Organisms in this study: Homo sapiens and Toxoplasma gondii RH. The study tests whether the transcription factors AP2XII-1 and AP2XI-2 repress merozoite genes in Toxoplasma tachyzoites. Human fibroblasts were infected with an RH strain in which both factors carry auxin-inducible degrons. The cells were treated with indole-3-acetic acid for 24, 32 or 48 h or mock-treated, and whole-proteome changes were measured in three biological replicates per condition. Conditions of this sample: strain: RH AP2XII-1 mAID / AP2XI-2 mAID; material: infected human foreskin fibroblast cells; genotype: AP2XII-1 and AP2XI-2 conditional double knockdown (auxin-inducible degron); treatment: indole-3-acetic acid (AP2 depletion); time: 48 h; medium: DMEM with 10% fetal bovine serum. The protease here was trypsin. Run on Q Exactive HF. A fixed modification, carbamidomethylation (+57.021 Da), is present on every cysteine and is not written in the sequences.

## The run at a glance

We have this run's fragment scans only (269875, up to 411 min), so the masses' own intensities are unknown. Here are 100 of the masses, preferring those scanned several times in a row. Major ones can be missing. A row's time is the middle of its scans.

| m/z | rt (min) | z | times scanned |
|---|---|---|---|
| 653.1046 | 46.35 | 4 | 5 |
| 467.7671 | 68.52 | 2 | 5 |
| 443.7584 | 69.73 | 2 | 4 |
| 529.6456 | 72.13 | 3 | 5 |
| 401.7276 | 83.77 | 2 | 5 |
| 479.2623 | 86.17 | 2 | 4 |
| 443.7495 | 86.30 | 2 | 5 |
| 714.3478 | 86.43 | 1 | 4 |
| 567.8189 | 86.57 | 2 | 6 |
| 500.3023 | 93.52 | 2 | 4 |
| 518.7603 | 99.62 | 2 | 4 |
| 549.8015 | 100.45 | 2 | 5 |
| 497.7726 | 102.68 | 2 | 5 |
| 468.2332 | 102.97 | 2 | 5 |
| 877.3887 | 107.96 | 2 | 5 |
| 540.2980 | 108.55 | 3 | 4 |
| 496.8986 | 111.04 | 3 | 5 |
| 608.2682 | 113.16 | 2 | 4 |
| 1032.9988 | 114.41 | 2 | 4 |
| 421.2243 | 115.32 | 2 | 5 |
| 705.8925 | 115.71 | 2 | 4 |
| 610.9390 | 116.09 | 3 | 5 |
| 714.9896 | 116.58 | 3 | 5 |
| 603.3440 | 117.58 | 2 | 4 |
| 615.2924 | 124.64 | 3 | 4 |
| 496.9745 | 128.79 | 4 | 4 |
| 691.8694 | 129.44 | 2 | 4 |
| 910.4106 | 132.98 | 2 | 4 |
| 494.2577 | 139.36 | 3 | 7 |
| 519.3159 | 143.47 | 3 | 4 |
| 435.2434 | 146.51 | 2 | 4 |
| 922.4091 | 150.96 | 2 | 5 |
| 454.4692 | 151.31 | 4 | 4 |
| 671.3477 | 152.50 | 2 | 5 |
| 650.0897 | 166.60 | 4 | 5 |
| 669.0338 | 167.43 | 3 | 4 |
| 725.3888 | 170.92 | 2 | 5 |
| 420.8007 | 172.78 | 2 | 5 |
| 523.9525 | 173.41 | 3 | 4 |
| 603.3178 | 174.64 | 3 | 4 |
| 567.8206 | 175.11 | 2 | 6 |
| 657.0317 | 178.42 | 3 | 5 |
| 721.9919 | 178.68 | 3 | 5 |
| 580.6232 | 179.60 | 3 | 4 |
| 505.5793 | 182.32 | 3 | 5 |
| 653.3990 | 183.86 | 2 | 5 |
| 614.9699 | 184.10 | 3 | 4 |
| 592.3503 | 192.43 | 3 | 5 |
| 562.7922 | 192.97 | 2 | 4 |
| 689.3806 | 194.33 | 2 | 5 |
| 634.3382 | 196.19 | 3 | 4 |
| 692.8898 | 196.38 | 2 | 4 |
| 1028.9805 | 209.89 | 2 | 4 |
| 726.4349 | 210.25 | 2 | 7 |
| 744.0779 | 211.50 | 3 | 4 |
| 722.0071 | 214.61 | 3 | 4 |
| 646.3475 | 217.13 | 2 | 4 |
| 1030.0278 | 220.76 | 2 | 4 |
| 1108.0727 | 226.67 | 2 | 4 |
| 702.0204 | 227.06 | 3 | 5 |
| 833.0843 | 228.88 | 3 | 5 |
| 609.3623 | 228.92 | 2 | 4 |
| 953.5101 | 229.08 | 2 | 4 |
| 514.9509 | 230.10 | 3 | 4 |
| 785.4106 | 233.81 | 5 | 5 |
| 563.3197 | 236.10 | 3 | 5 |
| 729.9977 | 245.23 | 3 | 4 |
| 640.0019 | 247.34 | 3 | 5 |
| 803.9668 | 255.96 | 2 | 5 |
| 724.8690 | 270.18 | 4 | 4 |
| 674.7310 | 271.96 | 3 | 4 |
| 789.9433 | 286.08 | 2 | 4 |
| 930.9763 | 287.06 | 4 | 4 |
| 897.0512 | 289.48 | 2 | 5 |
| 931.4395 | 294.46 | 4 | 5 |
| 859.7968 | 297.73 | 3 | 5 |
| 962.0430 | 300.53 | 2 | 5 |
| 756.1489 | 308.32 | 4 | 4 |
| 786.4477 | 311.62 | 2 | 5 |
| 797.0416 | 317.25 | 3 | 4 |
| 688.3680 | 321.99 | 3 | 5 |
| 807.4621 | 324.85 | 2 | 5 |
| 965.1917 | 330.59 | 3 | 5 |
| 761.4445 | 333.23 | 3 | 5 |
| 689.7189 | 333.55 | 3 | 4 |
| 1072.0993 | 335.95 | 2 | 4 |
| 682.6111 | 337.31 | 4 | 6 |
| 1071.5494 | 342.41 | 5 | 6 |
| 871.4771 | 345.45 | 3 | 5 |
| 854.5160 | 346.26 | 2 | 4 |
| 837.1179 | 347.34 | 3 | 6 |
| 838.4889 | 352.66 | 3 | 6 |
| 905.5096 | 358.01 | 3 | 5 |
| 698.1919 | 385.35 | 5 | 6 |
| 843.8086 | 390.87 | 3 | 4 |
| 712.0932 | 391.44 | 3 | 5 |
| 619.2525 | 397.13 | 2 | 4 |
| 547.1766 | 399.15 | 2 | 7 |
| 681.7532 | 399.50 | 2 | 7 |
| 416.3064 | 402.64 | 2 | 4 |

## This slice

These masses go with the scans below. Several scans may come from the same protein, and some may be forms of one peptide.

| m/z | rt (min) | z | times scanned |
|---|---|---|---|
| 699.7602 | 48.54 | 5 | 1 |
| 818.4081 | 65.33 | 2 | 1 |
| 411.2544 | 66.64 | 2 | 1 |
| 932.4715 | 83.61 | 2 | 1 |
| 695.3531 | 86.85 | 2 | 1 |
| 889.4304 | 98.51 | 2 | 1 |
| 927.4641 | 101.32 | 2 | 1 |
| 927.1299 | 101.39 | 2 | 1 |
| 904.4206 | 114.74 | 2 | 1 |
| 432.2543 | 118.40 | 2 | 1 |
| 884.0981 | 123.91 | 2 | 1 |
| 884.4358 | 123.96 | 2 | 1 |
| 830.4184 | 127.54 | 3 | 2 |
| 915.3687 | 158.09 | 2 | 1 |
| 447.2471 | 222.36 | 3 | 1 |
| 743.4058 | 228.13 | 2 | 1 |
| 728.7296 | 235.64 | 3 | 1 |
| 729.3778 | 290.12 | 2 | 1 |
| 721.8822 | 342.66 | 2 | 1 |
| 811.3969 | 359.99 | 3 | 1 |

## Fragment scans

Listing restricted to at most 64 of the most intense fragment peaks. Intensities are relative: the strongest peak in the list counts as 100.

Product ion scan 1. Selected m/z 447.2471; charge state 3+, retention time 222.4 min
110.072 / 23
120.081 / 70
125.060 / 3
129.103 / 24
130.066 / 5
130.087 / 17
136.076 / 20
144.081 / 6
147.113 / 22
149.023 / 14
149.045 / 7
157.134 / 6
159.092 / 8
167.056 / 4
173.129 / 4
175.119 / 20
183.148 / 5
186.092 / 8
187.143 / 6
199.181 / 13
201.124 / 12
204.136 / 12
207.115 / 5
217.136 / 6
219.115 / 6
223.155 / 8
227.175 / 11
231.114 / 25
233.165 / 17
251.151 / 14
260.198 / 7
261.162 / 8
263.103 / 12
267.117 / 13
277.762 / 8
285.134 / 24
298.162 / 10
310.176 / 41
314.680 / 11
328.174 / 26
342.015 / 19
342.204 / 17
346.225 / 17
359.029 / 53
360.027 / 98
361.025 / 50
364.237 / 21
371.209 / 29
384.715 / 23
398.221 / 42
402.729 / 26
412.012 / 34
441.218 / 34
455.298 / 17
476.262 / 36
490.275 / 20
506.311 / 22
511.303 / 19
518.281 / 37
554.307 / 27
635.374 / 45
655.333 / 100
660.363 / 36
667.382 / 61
Assignments: y1 +K (147.113) | y2 +Y (310.176) | y3 +M (441.218) | y4 +I (554.307) | y5 +L (667.382) | y6++ +H (402.729) | y7++ +F (476.262) | y1-H2O (129.103) | y1-NH3 (130.087) | b3-H2O (371.209) | b4-H2O (518.281) | b5-H2O (655.333) | b5-H2O++ (328.174) | b6-H2O++ (384.715) | internal LI-CO (199.181) | internal HL-CO (223.155) | internal LI (227.175) | internal FL-CO (233.165) | internal HL (251.151) | internal FL (261.162) | internal FH (285.134) | internal HLI (364.237) | internal LFH (398.221) | internal LFHL (511.303) | immonium H (110.072) | immonium F (120.081) | immonium Y (136.076)
Hits:
  QFLFHLIMYK (99%)
Protein: Myosin-B/C (O00936, Toxoplasma gondii)

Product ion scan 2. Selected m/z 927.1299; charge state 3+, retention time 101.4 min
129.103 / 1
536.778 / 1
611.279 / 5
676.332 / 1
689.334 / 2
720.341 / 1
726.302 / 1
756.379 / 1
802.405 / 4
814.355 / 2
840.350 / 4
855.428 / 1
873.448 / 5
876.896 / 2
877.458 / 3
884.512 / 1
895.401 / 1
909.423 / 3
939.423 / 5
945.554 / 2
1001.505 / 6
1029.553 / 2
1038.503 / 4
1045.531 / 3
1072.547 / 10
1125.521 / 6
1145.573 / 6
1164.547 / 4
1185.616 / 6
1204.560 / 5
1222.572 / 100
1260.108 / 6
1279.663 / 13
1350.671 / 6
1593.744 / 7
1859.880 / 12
Assignments: y5 (611.279) | y6 +D (726.302) | y7 +N (840.350) | y8 +V (939.423) | y9 +V (1038.503) | y10 +S (1125.521) | y11 +P (1222.572) | y12 +K (1350.671) | y14 +NE (1593.744) | y19++ (1045.531) | y21++ +AE (1145.573) | y23++ +TQ (1260.108) | b6 (689.334) | b7 +L (802.405) | b8 +A (873.448) | b9 +Q (1001.505) | b10 +A (1072.547) | b10++ (536.778) | b11 +I (1185.616) | y11-H2O (1204.560) | b8-H2O (855.428)
Hits:
  KMTQAELAQAINEKPSVVNDYESGR with an M+1 precursor (99%)
Protein: Multiprotein bridging factor type 1, putative (BN1205_029140, B9PRS8, Toxoplasma gondii)

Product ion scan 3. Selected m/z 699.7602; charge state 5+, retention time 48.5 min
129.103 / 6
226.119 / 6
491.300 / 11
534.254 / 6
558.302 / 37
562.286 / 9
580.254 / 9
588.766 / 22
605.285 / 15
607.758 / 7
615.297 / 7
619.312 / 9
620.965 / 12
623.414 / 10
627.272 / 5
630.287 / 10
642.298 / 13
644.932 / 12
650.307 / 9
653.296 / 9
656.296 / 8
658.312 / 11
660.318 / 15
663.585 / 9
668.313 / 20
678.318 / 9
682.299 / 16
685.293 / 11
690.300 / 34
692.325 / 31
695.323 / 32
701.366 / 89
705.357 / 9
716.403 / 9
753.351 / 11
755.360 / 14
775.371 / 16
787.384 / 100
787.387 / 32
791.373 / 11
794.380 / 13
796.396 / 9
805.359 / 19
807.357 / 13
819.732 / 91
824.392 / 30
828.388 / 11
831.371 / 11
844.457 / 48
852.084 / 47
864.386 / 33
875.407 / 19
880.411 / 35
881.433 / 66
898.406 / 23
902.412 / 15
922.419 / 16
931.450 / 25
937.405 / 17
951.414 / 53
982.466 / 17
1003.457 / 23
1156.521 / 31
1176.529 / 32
Assignments: y8 (880.411) | y16+++ (620.965) | y21+++ (787.384) | y22+++ +P (819.732) | y23+++ +P (852.084) | b5 (491.300) | b7 +PQ (716.403) | b8 +Q (844.457) | y1-H2O (129.103) | y16-NH3++ (922.419)
Hits:
  KPPPAPQQPPPPPAPHPQQHPQQHPQN(+0.98)QAHGK (40%)
Protein: Cytoskeleton-associated protein 4 (CKAP4, Q07065, Homo sapiens), if the peptide is right

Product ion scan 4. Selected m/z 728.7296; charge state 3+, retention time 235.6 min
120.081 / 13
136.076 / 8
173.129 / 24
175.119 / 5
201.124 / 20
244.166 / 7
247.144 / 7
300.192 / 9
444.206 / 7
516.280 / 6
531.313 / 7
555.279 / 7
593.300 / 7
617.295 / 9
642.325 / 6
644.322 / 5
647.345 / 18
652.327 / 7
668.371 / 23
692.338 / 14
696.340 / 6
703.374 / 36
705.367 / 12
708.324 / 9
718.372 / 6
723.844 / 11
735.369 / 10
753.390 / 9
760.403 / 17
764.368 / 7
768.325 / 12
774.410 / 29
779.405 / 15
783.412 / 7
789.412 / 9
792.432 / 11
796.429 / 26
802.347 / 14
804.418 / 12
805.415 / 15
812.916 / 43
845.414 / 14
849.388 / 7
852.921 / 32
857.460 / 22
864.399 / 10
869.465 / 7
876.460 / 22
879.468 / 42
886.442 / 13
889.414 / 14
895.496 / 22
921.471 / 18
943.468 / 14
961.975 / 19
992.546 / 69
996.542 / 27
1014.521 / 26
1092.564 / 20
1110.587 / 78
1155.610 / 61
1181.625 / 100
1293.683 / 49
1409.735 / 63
Assignments: y2 +PK (244.166) | y5 +SLS (531.313) | y6 +H (668.371) | y7 +Q (796.429) | y8 +V (895.496) | y9 +T (996.542) | y10 +N (1110.587) | y11 +A (1181.625) | y13 +DL (1409.735) | y13++ (705.367) | y15++ +SQ (812.916) | y16++ +L (869.465) | b2 +TV (201.124) | b3 +V (300.192) | y7-NH3 (779.405) | y14-H2O++ (760.403) | a2 (173.129) | internal VF (247.144) | internal LSQD (444.206) | immonium F (120.081)
Hits:
  TVVFLSQDLANTVQHSLSPK (99%)
Protein: Putative transmembrane protein (BN1205_024480, B9PGY5, Toxoplasma gondii)

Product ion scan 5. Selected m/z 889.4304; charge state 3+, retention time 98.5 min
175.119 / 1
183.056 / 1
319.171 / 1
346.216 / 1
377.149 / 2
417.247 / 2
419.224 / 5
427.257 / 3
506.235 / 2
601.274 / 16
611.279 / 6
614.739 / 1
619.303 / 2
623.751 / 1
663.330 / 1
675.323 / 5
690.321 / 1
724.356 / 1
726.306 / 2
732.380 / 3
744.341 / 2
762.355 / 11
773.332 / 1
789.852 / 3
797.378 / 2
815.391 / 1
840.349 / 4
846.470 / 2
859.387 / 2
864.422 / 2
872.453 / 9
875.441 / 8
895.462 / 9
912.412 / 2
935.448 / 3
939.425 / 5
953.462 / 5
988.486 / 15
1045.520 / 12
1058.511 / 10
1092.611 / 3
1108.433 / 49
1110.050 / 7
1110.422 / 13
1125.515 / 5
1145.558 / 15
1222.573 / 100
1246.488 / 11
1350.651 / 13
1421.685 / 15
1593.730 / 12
Assignments: y1 +R (175.119) | y3 +SG (319.171) | y5 +YE (611.279) | y6 +D (726.306) | y7 +N (840.349) | y8 +V (939.425) | y10 +SV (1125.515) | y11 +P (1222.573) | y12 +K (1350.651) | y14 +NE (1593.730) | y14++ (797.378) | y17++ +QAI (953.462) | y19++ +LA (1045.520) | y21++ +AE (1145.558) | b3 +M(+15.99)TQ (377.149) | b6 +AEL (690.321) | b16++ (864.422) | b20++ (1110.050)
Hits:
  M(+15.99)TQAELAQAINEKPSVVNDYESGR (99%)
Protein: Multiprotein bridging factor type 1, putative (BN1205_029140, B9PRS8, Toxoplasma gondii)

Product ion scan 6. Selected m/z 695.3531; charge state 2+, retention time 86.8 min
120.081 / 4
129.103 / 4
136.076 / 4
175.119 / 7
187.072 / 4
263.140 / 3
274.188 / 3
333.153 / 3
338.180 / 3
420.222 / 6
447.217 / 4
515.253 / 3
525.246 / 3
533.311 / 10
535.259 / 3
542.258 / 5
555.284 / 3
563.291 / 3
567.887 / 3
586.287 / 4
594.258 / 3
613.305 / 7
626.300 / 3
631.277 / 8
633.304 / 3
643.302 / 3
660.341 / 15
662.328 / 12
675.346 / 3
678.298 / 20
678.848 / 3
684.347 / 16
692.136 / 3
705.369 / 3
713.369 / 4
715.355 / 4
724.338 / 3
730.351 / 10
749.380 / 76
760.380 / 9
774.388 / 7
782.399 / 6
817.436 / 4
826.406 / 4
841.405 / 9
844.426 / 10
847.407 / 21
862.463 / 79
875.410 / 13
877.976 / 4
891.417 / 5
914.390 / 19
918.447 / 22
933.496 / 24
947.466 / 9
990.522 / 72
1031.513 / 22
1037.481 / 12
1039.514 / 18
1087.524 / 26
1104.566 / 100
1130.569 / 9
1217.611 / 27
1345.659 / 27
Assignments: y1 +R (175.119) | y4 +SGT (420.222) | y5 +I (533.311) | y7 +SE (749.380) | y8 +I (862.463) | y9 +A (933.496) | y10 +G (990.522) | y11 +N (1104.566) | b2 +DA (187.072) | b11-H2O (1039.514)
Hits:
  DAVNGAISEISGTR (99%)
Protein: Putative transmembrane protein (BN1205_024480, B9PGY5, Toxoplasma gondii)
Likely interfering peptide: NAFVATHQSVLAYAAHTER, 3+, precursor 696.02. Ions: b3 (333.153) | y5 (613.305) | y6 (684.347) | y7 (847.407) | y8 (918.447)

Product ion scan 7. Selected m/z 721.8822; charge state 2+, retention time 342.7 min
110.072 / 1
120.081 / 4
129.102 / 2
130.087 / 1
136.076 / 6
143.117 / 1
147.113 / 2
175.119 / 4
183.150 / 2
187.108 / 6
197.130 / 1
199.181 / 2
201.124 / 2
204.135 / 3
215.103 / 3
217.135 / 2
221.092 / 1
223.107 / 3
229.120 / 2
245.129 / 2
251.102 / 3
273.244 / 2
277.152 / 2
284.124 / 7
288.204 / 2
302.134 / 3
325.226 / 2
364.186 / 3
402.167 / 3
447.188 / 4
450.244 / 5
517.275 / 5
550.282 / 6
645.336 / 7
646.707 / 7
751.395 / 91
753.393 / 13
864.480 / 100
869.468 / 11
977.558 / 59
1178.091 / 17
Assignments: y1 +R (175.119) | y3 +FQ (450.244) | y6 +GML (751.395) | y7 +I (864.480) | y8 +L (977.558) | b2 +DV (215.103) | b3 +S (302.134) | b3-H2O (284.124) | b4-H2O (447.188) | a2 (187.108) | internal SY-CO (223.107) | internal SY (251.102) | internal SYL (364.186) | immonium F (120.081) | immonium Y (136.076)
Hits:
  DVSYLIGMLFQR with an M+1 precursor (99%)
Protein: Myosin-B/C (O00936, Toxoplasma gondii)

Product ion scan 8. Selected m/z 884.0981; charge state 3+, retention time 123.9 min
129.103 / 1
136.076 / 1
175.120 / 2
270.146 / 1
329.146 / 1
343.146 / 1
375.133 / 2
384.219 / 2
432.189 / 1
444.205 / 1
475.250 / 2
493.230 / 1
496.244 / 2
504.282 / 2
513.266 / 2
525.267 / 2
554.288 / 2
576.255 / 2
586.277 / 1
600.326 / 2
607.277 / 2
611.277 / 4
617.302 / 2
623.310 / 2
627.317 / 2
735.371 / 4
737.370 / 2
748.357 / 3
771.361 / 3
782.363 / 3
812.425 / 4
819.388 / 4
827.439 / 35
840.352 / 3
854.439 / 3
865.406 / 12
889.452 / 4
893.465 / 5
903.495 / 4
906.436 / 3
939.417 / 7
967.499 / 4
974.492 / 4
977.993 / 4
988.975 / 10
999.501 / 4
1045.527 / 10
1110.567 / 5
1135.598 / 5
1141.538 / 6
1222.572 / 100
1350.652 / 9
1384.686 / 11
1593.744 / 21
Relative to scan 5, the neutral mass is about 16.00 Da lighter. Recurring here: that scan's y1, y5, y7, y8, y11, y12, y14 and y19++.
Assignments: y1 +R (175.120) | y5 (611.277) | y7 +ND (840.352) | y8 +V (939.417) | y11 +PSV (1222.572) | y12 +K (1350.652) | y14 +NE (1593.744) | y16++ +AI (889.452) | y18++ +AQ (988.975) | y19++ +L (1045.527) | b4 (432.189) | b3-H2O (343.146) | internal QAE (329.146) | immonium Y (136.076)
Hits:
  MTQAELAQAINEKPSVVNDYESGR (90%)
Protein: Multiprotein bridging factor type 1, putative (BN1205_029140, B9PRS8, Toxoplasma gondii)

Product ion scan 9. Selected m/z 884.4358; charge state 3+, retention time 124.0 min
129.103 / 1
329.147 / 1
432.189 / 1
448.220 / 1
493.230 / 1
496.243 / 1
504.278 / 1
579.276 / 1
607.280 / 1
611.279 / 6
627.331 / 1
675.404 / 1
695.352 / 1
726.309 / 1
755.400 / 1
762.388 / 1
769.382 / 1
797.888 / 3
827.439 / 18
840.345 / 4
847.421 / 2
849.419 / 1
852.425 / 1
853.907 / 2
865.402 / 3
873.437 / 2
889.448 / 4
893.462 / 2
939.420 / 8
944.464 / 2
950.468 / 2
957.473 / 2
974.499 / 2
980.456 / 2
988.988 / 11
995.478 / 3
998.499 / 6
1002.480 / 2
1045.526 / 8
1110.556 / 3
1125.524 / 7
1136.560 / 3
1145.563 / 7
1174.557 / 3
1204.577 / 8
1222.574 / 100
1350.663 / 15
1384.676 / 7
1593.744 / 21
Assignments: y4 (448.220) | y5 +Y (611.279) | y6 +D (726.309) | y7 +N (840.345) | y8 +V (939.420) | y10 +SV (1125.524) | y11 +P (1222.574) | y12 +K (1350.663) | y14 +NE (1593.744) | y15++ +I (853.907) | y16++ +A (889.448) | y18++ +AQ (988.988) | y19++ +L (1045.526) | y21++ +AE (1145.563) | b4 (432.189) | b9 (944.464) | y11-H2O (1204.577) | y18-NH3++ (980.456) | y21-H2O++ (1136.560) | b15-H2O++ (797.888) | b16-H2O++ (847.421) | internal QAE (329.147)
Hits:
  MTQAELAQAINEKPSVVNDYESGR with an M+1 precursor (99%)
Protein: Multiprotein bridging factor type 1, putative (BN1205_029140, B9PRS8, Toxoplasma gondii)

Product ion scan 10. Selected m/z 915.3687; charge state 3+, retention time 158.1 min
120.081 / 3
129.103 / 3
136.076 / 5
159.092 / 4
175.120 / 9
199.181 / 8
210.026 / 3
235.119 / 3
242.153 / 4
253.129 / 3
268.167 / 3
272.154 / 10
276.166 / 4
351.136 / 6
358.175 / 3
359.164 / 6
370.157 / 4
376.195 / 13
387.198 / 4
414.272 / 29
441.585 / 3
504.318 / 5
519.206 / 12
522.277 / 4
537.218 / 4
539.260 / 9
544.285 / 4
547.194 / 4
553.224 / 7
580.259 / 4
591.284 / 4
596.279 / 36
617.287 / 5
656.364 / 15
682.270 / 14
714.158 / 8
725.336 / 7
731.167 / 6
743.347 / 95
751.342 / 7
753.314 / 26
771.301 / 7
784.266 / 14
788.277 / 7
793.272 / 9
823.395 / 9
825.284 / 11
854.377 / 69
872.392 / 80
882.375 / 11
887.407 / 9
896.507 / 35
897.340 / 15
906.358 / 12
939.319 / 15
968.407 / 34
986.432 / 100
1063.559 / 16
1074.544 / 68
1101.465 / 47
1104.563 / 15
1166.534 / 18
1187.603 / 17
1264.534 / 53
Assignments: no assignments
Hits: not identified

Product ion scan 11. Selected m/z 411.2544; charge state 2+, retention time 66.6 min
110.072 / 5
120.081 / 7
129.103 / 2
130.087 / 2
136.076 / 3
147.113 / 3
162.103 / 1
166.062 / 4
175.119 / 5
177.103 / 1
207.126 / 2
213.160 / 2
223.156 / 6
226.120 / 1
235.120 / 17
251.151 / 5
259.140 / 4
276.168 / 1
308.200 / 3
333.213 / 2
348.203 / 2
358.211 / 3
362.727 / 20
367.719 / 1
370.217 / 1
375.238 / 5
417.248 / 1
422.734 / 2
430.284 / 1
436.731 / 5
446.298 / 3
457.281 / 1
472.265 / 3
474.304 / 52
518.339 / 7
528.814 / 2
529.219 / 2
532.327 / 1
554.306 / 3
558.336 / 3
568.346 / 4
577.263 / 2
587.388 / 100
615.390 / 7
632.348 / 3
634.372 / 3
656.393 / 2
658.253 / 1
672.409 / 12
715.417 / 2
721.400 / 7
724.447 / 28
Assignments: no assignments
Hits: no confident match

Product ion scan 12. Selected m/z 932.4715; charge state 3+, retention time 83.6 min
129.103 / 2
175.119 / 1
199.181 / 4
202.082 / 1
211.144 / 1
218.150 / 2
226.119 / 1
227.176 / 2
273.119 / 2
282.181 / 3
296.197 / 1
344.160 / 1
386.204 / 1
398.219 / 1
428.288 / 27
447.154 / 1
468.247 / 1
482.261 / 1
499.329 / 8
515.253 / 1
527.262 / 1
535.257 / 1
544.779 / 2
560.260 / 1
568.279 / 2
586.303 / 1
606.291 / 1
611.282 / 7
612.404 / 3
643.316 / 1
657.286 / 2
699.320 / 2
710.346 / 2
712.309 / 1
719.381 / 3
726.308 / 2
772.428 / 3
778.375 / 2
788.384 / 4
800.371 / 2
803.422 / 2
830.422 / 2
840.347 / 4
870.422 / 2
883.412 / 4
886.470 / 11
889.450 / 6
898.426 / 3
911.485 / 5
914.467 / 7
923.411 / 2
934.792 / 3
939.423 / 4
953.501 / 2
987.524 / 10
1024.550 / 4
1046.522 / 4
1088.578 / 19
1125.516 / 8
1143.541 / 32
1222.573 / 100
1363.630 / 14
Assignments: y1 +R (175.119) | y5 (611.282) | y6 +D (726.308) | y7 +N (840.347) | y8 +V (939.423) | y10 +SV (1125.516) | y11 +P (1222.573) | b8 (889.450) | b10++ +QA (544.779) | y14-H2O++ (788.384) | b6-H2O++ (344.160) | b10-CH4SO (1024.550)
Hits:
  KM(+15.99)TQAELAQAINEKPSVVNDYESGR with an M+1 precursor (85%)
Protein: Multiprotein bridging factor type 1, putative (BN1205_029140, B9PRS8, Toxoplasma gondii)

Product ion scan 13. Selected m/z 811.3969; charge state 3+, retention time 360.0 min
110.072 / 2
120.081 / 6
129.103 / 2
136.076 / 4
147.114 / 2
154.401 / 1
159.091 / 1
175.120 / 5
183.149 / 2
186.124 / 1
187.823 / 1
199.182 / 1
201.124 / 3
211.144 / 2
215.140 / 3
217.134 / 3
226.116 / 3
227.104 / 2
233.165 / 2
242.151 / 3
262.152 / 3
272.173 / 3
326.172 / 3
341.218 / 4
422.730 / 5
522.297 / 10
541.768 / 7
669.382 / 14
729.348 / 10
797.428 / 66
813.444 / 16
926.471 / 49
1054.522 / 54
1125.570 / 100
Assignments: y1 +R (175.120) | y2 +S (262.152) | y4 +FL (522.297) | y5 +F (669.382) | y7 +GA (797.428) | y8 +E (926.471) | y9 +Q (1054.522) | y10 +A (1125.570) | internal LS (201.124) | internal EP (227.104) | immonium F (120.081) | immonium Y (136.076) | immonium W (159.091)
Hits:
  YSEPFGGAWNVVAQEGAFFLSR (90%)
Protein: Myosin-B/C (O00936, Toxoplasma gondii)

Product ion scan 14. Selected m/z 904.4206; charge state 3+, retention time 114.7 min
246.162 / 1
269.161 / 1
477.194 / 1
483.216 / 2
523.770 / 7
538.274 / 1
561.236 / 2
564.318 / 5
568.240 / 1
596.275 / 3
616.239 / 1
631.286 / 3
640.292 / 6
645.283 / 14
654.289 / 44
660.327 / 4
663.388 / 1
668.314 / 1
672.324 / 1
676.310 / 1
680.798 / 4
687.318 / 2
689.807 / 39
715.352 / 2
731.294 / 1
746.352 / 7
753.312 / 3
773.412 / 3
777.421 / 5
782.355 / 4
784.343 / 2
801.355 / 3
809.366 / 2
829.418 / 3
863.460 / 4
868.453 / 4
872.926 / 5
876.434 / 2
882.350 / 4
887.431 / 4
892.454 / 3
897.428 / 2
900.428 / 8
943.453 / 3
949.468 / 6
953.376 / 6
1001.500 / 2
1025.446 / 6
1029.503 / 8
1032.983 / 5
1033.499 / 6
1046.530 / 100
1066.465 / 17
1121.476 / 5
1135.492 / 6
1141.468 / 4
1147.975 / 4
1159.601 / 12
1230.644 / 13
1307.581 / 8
Assignments: no assignments
Hits: not identified

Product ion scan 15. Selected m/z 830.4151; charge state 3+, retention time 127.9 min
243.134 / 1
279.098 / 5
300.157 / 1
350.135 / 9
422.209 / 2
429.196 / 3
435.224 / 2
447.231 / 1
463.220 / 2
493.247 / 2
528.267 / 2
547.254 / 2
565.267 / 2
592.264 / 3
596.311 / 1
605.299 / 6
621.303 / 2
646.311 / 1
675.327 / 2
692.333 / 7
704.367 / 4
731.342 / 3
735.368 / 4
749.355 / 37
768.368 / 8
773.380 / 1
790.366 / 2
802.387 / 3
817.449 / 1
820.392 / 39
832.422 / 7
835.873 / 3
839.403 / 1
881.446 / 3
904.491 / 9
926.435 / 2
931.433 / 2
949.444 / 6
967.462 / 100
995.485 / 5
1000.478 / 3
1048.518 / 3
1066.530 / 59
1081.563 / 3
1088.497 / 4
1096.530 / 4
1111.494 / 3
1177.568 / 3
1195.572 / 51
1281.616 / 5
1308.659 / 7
Assignments: no assignments
Hits: no reliable match
Part of the spectrum fits: YDALEVFAGSGTSGQR, 2+, precursor 829.40. Ions: b2 (279.098) | b3 (350.135) | y4 (447.231) | b4 (463.220) | b5 (592.264) | y6 (605.299) | y7 (692.333) | y8 (749.355) | y9 (820.392) | y10 (967.462) | y11 (1066.530) | y12 (1195.572) | y13 (1308.659)

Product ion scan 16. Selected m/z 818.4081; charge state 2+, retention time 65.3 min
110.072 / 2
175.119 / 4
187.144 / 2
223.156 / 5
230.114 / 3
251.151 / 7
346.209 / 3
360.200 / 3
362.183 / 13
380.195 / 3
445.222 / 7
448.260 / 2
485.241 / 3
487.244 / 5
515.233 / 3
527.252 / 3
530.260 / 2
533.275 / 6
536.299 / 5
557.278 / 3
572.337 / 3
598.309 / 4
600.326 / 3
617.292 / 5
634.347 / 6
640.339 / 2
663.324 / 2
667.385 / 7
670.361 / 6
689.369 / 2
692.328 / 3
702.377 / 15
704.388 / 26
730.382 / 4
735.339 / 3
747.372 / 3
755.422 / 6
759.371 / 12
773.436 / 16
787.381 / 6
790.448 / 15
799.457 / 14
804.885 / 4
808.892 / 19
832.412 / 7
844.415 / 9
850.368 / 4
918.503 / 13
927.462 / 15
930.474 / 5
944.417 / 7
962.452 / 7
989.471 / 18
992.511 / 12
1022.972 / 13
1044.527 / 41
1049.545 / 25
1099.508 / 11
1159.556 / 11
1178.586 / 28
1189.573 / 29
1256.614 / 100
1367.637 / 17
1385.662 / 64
Assignments: y1 +R (175.119) | y4 +PEE (530.260) | y5 +S (617.292) | y6 +I (730.382) | y7 +N (844.415) | y9 +SI (1044.527) | y10 +D (1159.556) | y11 +P (1256.614) | y12 +E (1385.662) | b2 +HL (251.151) | b3 +E (380.195) | y12-H2O (1367.637) | b3-H2O (362.183) | a2 (223.156) | internal PDSIN (527.252) | immonium H (110.072)
Hits:
  HLEPDSINISPEER (99%)
Protein: Myosin-B/C (O00936, Toxoplasma gondii)

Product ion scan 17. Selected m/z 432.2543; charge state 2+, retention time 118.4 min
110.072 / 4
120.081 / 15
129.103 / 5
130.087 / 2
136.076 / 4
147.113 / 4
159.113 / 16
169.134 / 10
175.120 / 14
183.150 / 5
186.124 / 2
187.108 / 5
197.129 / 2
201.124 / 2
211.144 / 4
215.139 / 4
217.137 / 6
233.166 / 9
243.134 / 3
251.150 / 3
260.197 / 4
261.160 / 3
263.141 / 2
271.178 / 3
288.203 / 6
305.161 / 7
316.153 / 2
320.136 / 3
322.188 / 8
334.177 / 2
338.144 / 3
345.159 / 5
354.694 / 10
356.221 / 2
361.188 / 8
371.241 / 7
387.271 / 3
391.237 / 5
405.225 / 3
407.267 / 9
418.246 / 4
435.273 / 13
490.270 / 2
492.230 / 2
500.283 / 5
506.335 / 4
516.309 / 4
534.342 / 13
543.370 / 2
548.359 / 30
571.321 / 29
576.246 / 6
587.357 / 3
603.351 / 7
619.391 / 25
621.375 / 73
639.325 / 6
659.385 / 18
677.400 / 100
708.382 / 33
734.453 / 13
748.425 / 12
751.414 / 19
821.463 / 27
Assignments: y1 +R (175.120) | y2 +F (322.188) | y3 +L (435.273) | y4 +L (548.359) | y5 +E (677.400) | b2 +SV (187.108) | b3 +E (316.153) | y2-NH3 (305.161) | y3-NH3 (418.246) | y5-H2O (659.385) | a2 (159.113) | internal ELL (356.221) | immonium F (120.081)
Hits:
  SVELLFR (98%)
Protein: Myosin-B/C (O00936, Toxoplasma gondii)

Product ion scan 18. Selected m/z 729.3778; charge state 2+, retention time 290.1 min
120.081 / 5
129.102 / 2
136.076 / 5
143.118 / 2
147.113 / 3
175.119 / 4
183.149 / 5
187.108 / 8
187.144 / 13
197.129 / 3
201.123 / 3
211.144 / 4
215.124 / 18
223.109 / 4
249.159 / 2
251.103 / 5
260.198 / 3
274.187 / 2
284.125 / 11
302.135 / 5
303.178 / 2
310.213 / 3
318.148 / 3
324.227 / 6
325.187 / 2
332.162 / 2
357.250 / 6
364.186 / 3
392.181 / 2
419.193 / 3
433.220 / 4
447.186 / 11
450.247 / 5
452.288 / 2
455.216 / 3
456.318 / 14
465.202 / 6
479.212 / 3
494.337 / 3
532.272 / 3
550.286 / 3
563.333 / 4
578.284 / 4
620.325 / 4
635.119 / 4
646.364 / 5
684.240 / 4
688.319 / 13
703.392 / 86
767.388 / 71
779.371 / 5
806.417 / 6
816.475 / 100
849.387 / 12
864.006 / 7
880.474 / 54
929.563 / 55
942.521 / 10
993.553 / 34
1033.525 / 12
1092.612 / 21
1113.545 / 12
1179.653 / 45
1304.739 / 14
Assignments: y1 +R (175.119) | y2 +Q (303.178) | y3 +F (450.247) | y4 +L (563.333) | y6 +GM(+15.99) (767.388) | y7 +I (880.474) | y8 +L (993.553) | b3 +DVS (302.135) | b4 +Y (465.202) | b5 +L (578.284) | y3-NH3 (433.220) | y5-CH4SO (646.364) | y6-CH4SO (703.392) | y7-CH4SO (816.475) | y8-CH4SO (929.563) | y10-CH4SO (1179.653) | b3-H2O (284.125) | b4-H2O (447.186) | a2 (187.108) | a5 (550.286) | internal IGM(+15.99) (318.148) | internal SYL (364.186) | immonium F (120.081) | immonium Y (136.076)
Hits:
  DVSYLIGM(+15.99)LFQR (99%)
Protein: Myosin-B/C (O00936, Toxoplasma gondii)

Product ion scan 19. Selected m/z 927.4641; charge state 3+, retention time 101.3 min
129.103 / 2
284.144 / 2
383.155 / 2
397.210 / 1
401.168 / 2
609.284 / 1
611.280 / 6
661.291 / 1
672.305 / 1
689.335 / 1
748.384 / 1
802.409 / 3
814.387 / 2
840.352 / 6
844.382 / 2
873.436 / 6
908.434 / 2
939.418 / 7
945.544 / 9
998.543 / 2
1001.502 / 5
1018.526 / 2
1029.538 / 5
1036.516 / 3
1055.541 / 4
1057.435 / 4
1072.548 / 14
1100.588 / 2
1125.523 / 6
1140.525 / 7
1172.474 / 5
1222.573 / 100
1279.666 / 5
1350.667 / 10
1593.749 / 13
Assignments: y5 (611.280) | y7 +ND (840.352) | y8 +V (939.418) | y10 +SV (1125.523) | y11 +P (1222.573) | y12 +K (1350.667) | y14 +NE (1593.749) | b6 (689.335) | b7 +L (802.409) | b8 +A (873.436) | b9 +Q (1001.502) | b10 +A (1072.548) | y19-H2O++ (1036.516) | b6-NH3 (672.305) | b19-NH3++ (1018.526)
Hits:
  KMTQAELAQAINEKPSVVNDYESGR with an M+2 precursor (95%)
Protein: Multiprotein bridging factor type 1, putative (BN1205_029140, B9PRS8, Toxoplasma gondii)

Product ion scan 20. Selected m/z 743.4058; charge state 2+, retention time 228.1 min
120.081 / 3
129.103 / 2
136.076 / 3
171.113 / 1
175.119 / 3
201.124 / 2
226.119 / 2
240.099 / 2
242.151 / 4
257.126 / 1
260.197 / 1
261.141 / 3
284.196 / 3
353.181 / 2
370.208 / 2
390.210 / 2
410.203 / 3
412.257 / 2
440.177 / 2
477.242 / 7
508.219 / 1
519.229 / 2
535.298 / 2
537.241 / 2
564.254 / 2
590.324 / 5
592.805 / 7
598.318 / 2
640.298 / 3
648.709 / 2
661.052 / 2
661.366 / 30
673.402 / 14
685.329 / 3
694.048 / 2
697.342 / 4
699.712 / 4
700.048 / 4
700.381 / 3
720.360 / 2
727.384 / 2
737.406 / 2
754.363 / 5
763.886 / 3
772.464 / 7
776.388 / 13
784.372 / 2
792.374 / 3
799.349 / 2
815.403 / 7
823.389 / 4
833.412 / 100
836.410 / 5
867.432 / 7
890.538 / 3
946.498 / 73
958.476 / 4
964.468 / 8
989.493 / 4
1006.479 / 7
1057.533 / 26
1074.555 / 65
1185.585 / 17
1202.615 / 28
Assignments: y1 +R (175.119) | y3 +SQ (390.210) | y4 +S (477.242) | y5 +L (590.324) | y6 +A (661.366) | y7 +D (776.388) | y8 +G (833.412) | y9 +I (946.498) | y10 +Q (1074.555) | y11 +Q (1202.615) | b2 +GL (171.113) | b3 +L (284.196) | b4 +Q (412.257) | y8-H2O (815.403) | y10-NH3 (1057.533) | y11-NH3 (1185.585) | y11-H2O++ (592.805) | internal LS (201.124) | internal LQ (242.151) | internal QQ (257.126) | internal LQQ (370.208)
Hits:
  GLLQQIGDALSSQR (99%)
Protein: Alpha-1,3-mannosyl-glycoprotein 2-beta-N-acetylglucosaminyltransferase (MGAT1, P26572, Homo sapiens)

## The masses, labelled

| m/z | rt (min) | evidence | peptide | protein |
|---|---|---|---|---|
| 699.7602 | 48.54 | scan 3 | KPPPAPQQPPPPPAPHPQQHPQQHPQN(+0.98)QAHGK (only a guess) | CKAP4, if the peptide is right |
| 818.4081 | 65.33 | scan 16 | HLEPDSINISPEER | Myosin-B/C (O00936) |
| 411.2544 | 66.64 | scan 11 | no label | - |
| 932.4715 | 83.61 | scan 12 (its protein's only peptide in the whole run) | KM(+15.99)TQAELAQAINEKPSVVNDYESGR with an M+1 precursor | Multiprotein bridging factor type 1, putative (B9PRS8) (rests on one peptide) |
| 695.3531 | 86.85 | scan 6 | DAVNGAISEISGTR | Putative transmembrane protein (B9PGY5) |
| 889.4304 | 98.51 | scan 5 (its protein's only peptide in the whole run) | M(+15.99)TQAELAQAINEKPSVVNDYESGR | Multiprotein bridging factor type 1, putative (B9PRS8) (rests on one peptide) |
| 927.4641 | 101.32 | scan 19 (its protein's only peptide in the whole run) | KMTQAELAQAINEKPSVVNDYESGR with an M+2 precursor | Multiprotein bridging factor type 1, putative (B9PRS8) (rests on one peptide) |
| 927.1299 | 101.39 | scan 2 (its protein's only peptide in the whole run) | KMTQAELAQAINEKPSVVNDYESGR with an M+1 precursor | Multiprotein bridging factor type 1, putative (B9PRS8) (rests on one peptide) |
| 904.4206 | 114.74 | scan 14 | no label | - |
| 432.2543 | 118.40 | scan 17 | SVELLFR | Myosin-B/C (O00936) |
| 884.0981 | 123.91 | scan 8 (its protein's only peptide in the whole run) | MTQAELAQAINEKPSVVNDYESGR | Multiprotein bridging factor type 1, putative (B9PRS8) (rests on one peptide) |
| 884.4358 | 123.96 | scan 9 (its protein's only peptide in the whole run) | MTQAELAQAINEKPSVVNDYESGR with an M+1 precursor | Multiprotein bridging factor type 1, putative (B9PRS8) (rests on one peptide) |
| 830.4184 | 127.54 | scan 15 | no label | - |
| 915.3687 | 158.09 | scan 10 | no label | - |
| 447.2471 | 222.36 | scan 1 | QFLFHLIMYK | Myosin-B/C (O00936) |
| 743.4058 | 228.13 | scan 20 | GLLQQIGDALSSQR | MGAT1 |
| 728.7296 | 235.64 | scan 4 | TVVFLSQDLANTVQHSLSPK | Putative transmembrane protein (B9PGY5) |
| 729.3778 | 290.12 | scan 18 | DVSYLIGM(+15.99)LFQR | Myosin-B/C (O00936) |
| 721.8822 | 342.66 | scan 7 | DVSYLIGMLFQR with an M+1 precursor | Myosin-B/C (O00936) |
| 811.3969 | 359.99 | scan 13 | YSEPFGGAWNVVAQEGAFFLSR | Myosin-B/C (O00936) |

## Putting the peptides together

- Scans 1, 7, 13, 16, 17 and 18: 5 peptides of Myosin-B/C (O00936, Toxoplasma gondii). These scans cover residues 823-836, 946-952, 1014-1023, 1069-1080 and 1102-1123 of its 1171 residues.
- Scans 2, 5, 8, 9, 12 and 19: 2 peptides of Multiprotein bridging factor type 1, putative (BN1205_029140, B9PRS8, Toxoplasma gondii). These scans cover residues 90-114 of its 144 residues.
- Scans 4 and 6: 2 peptides of Putative transmembrane protein (BN1205_024480, B9PGY5, Toxoplasma gondii). These scans cover residues 128-141 and 360-379 of its 492 residues.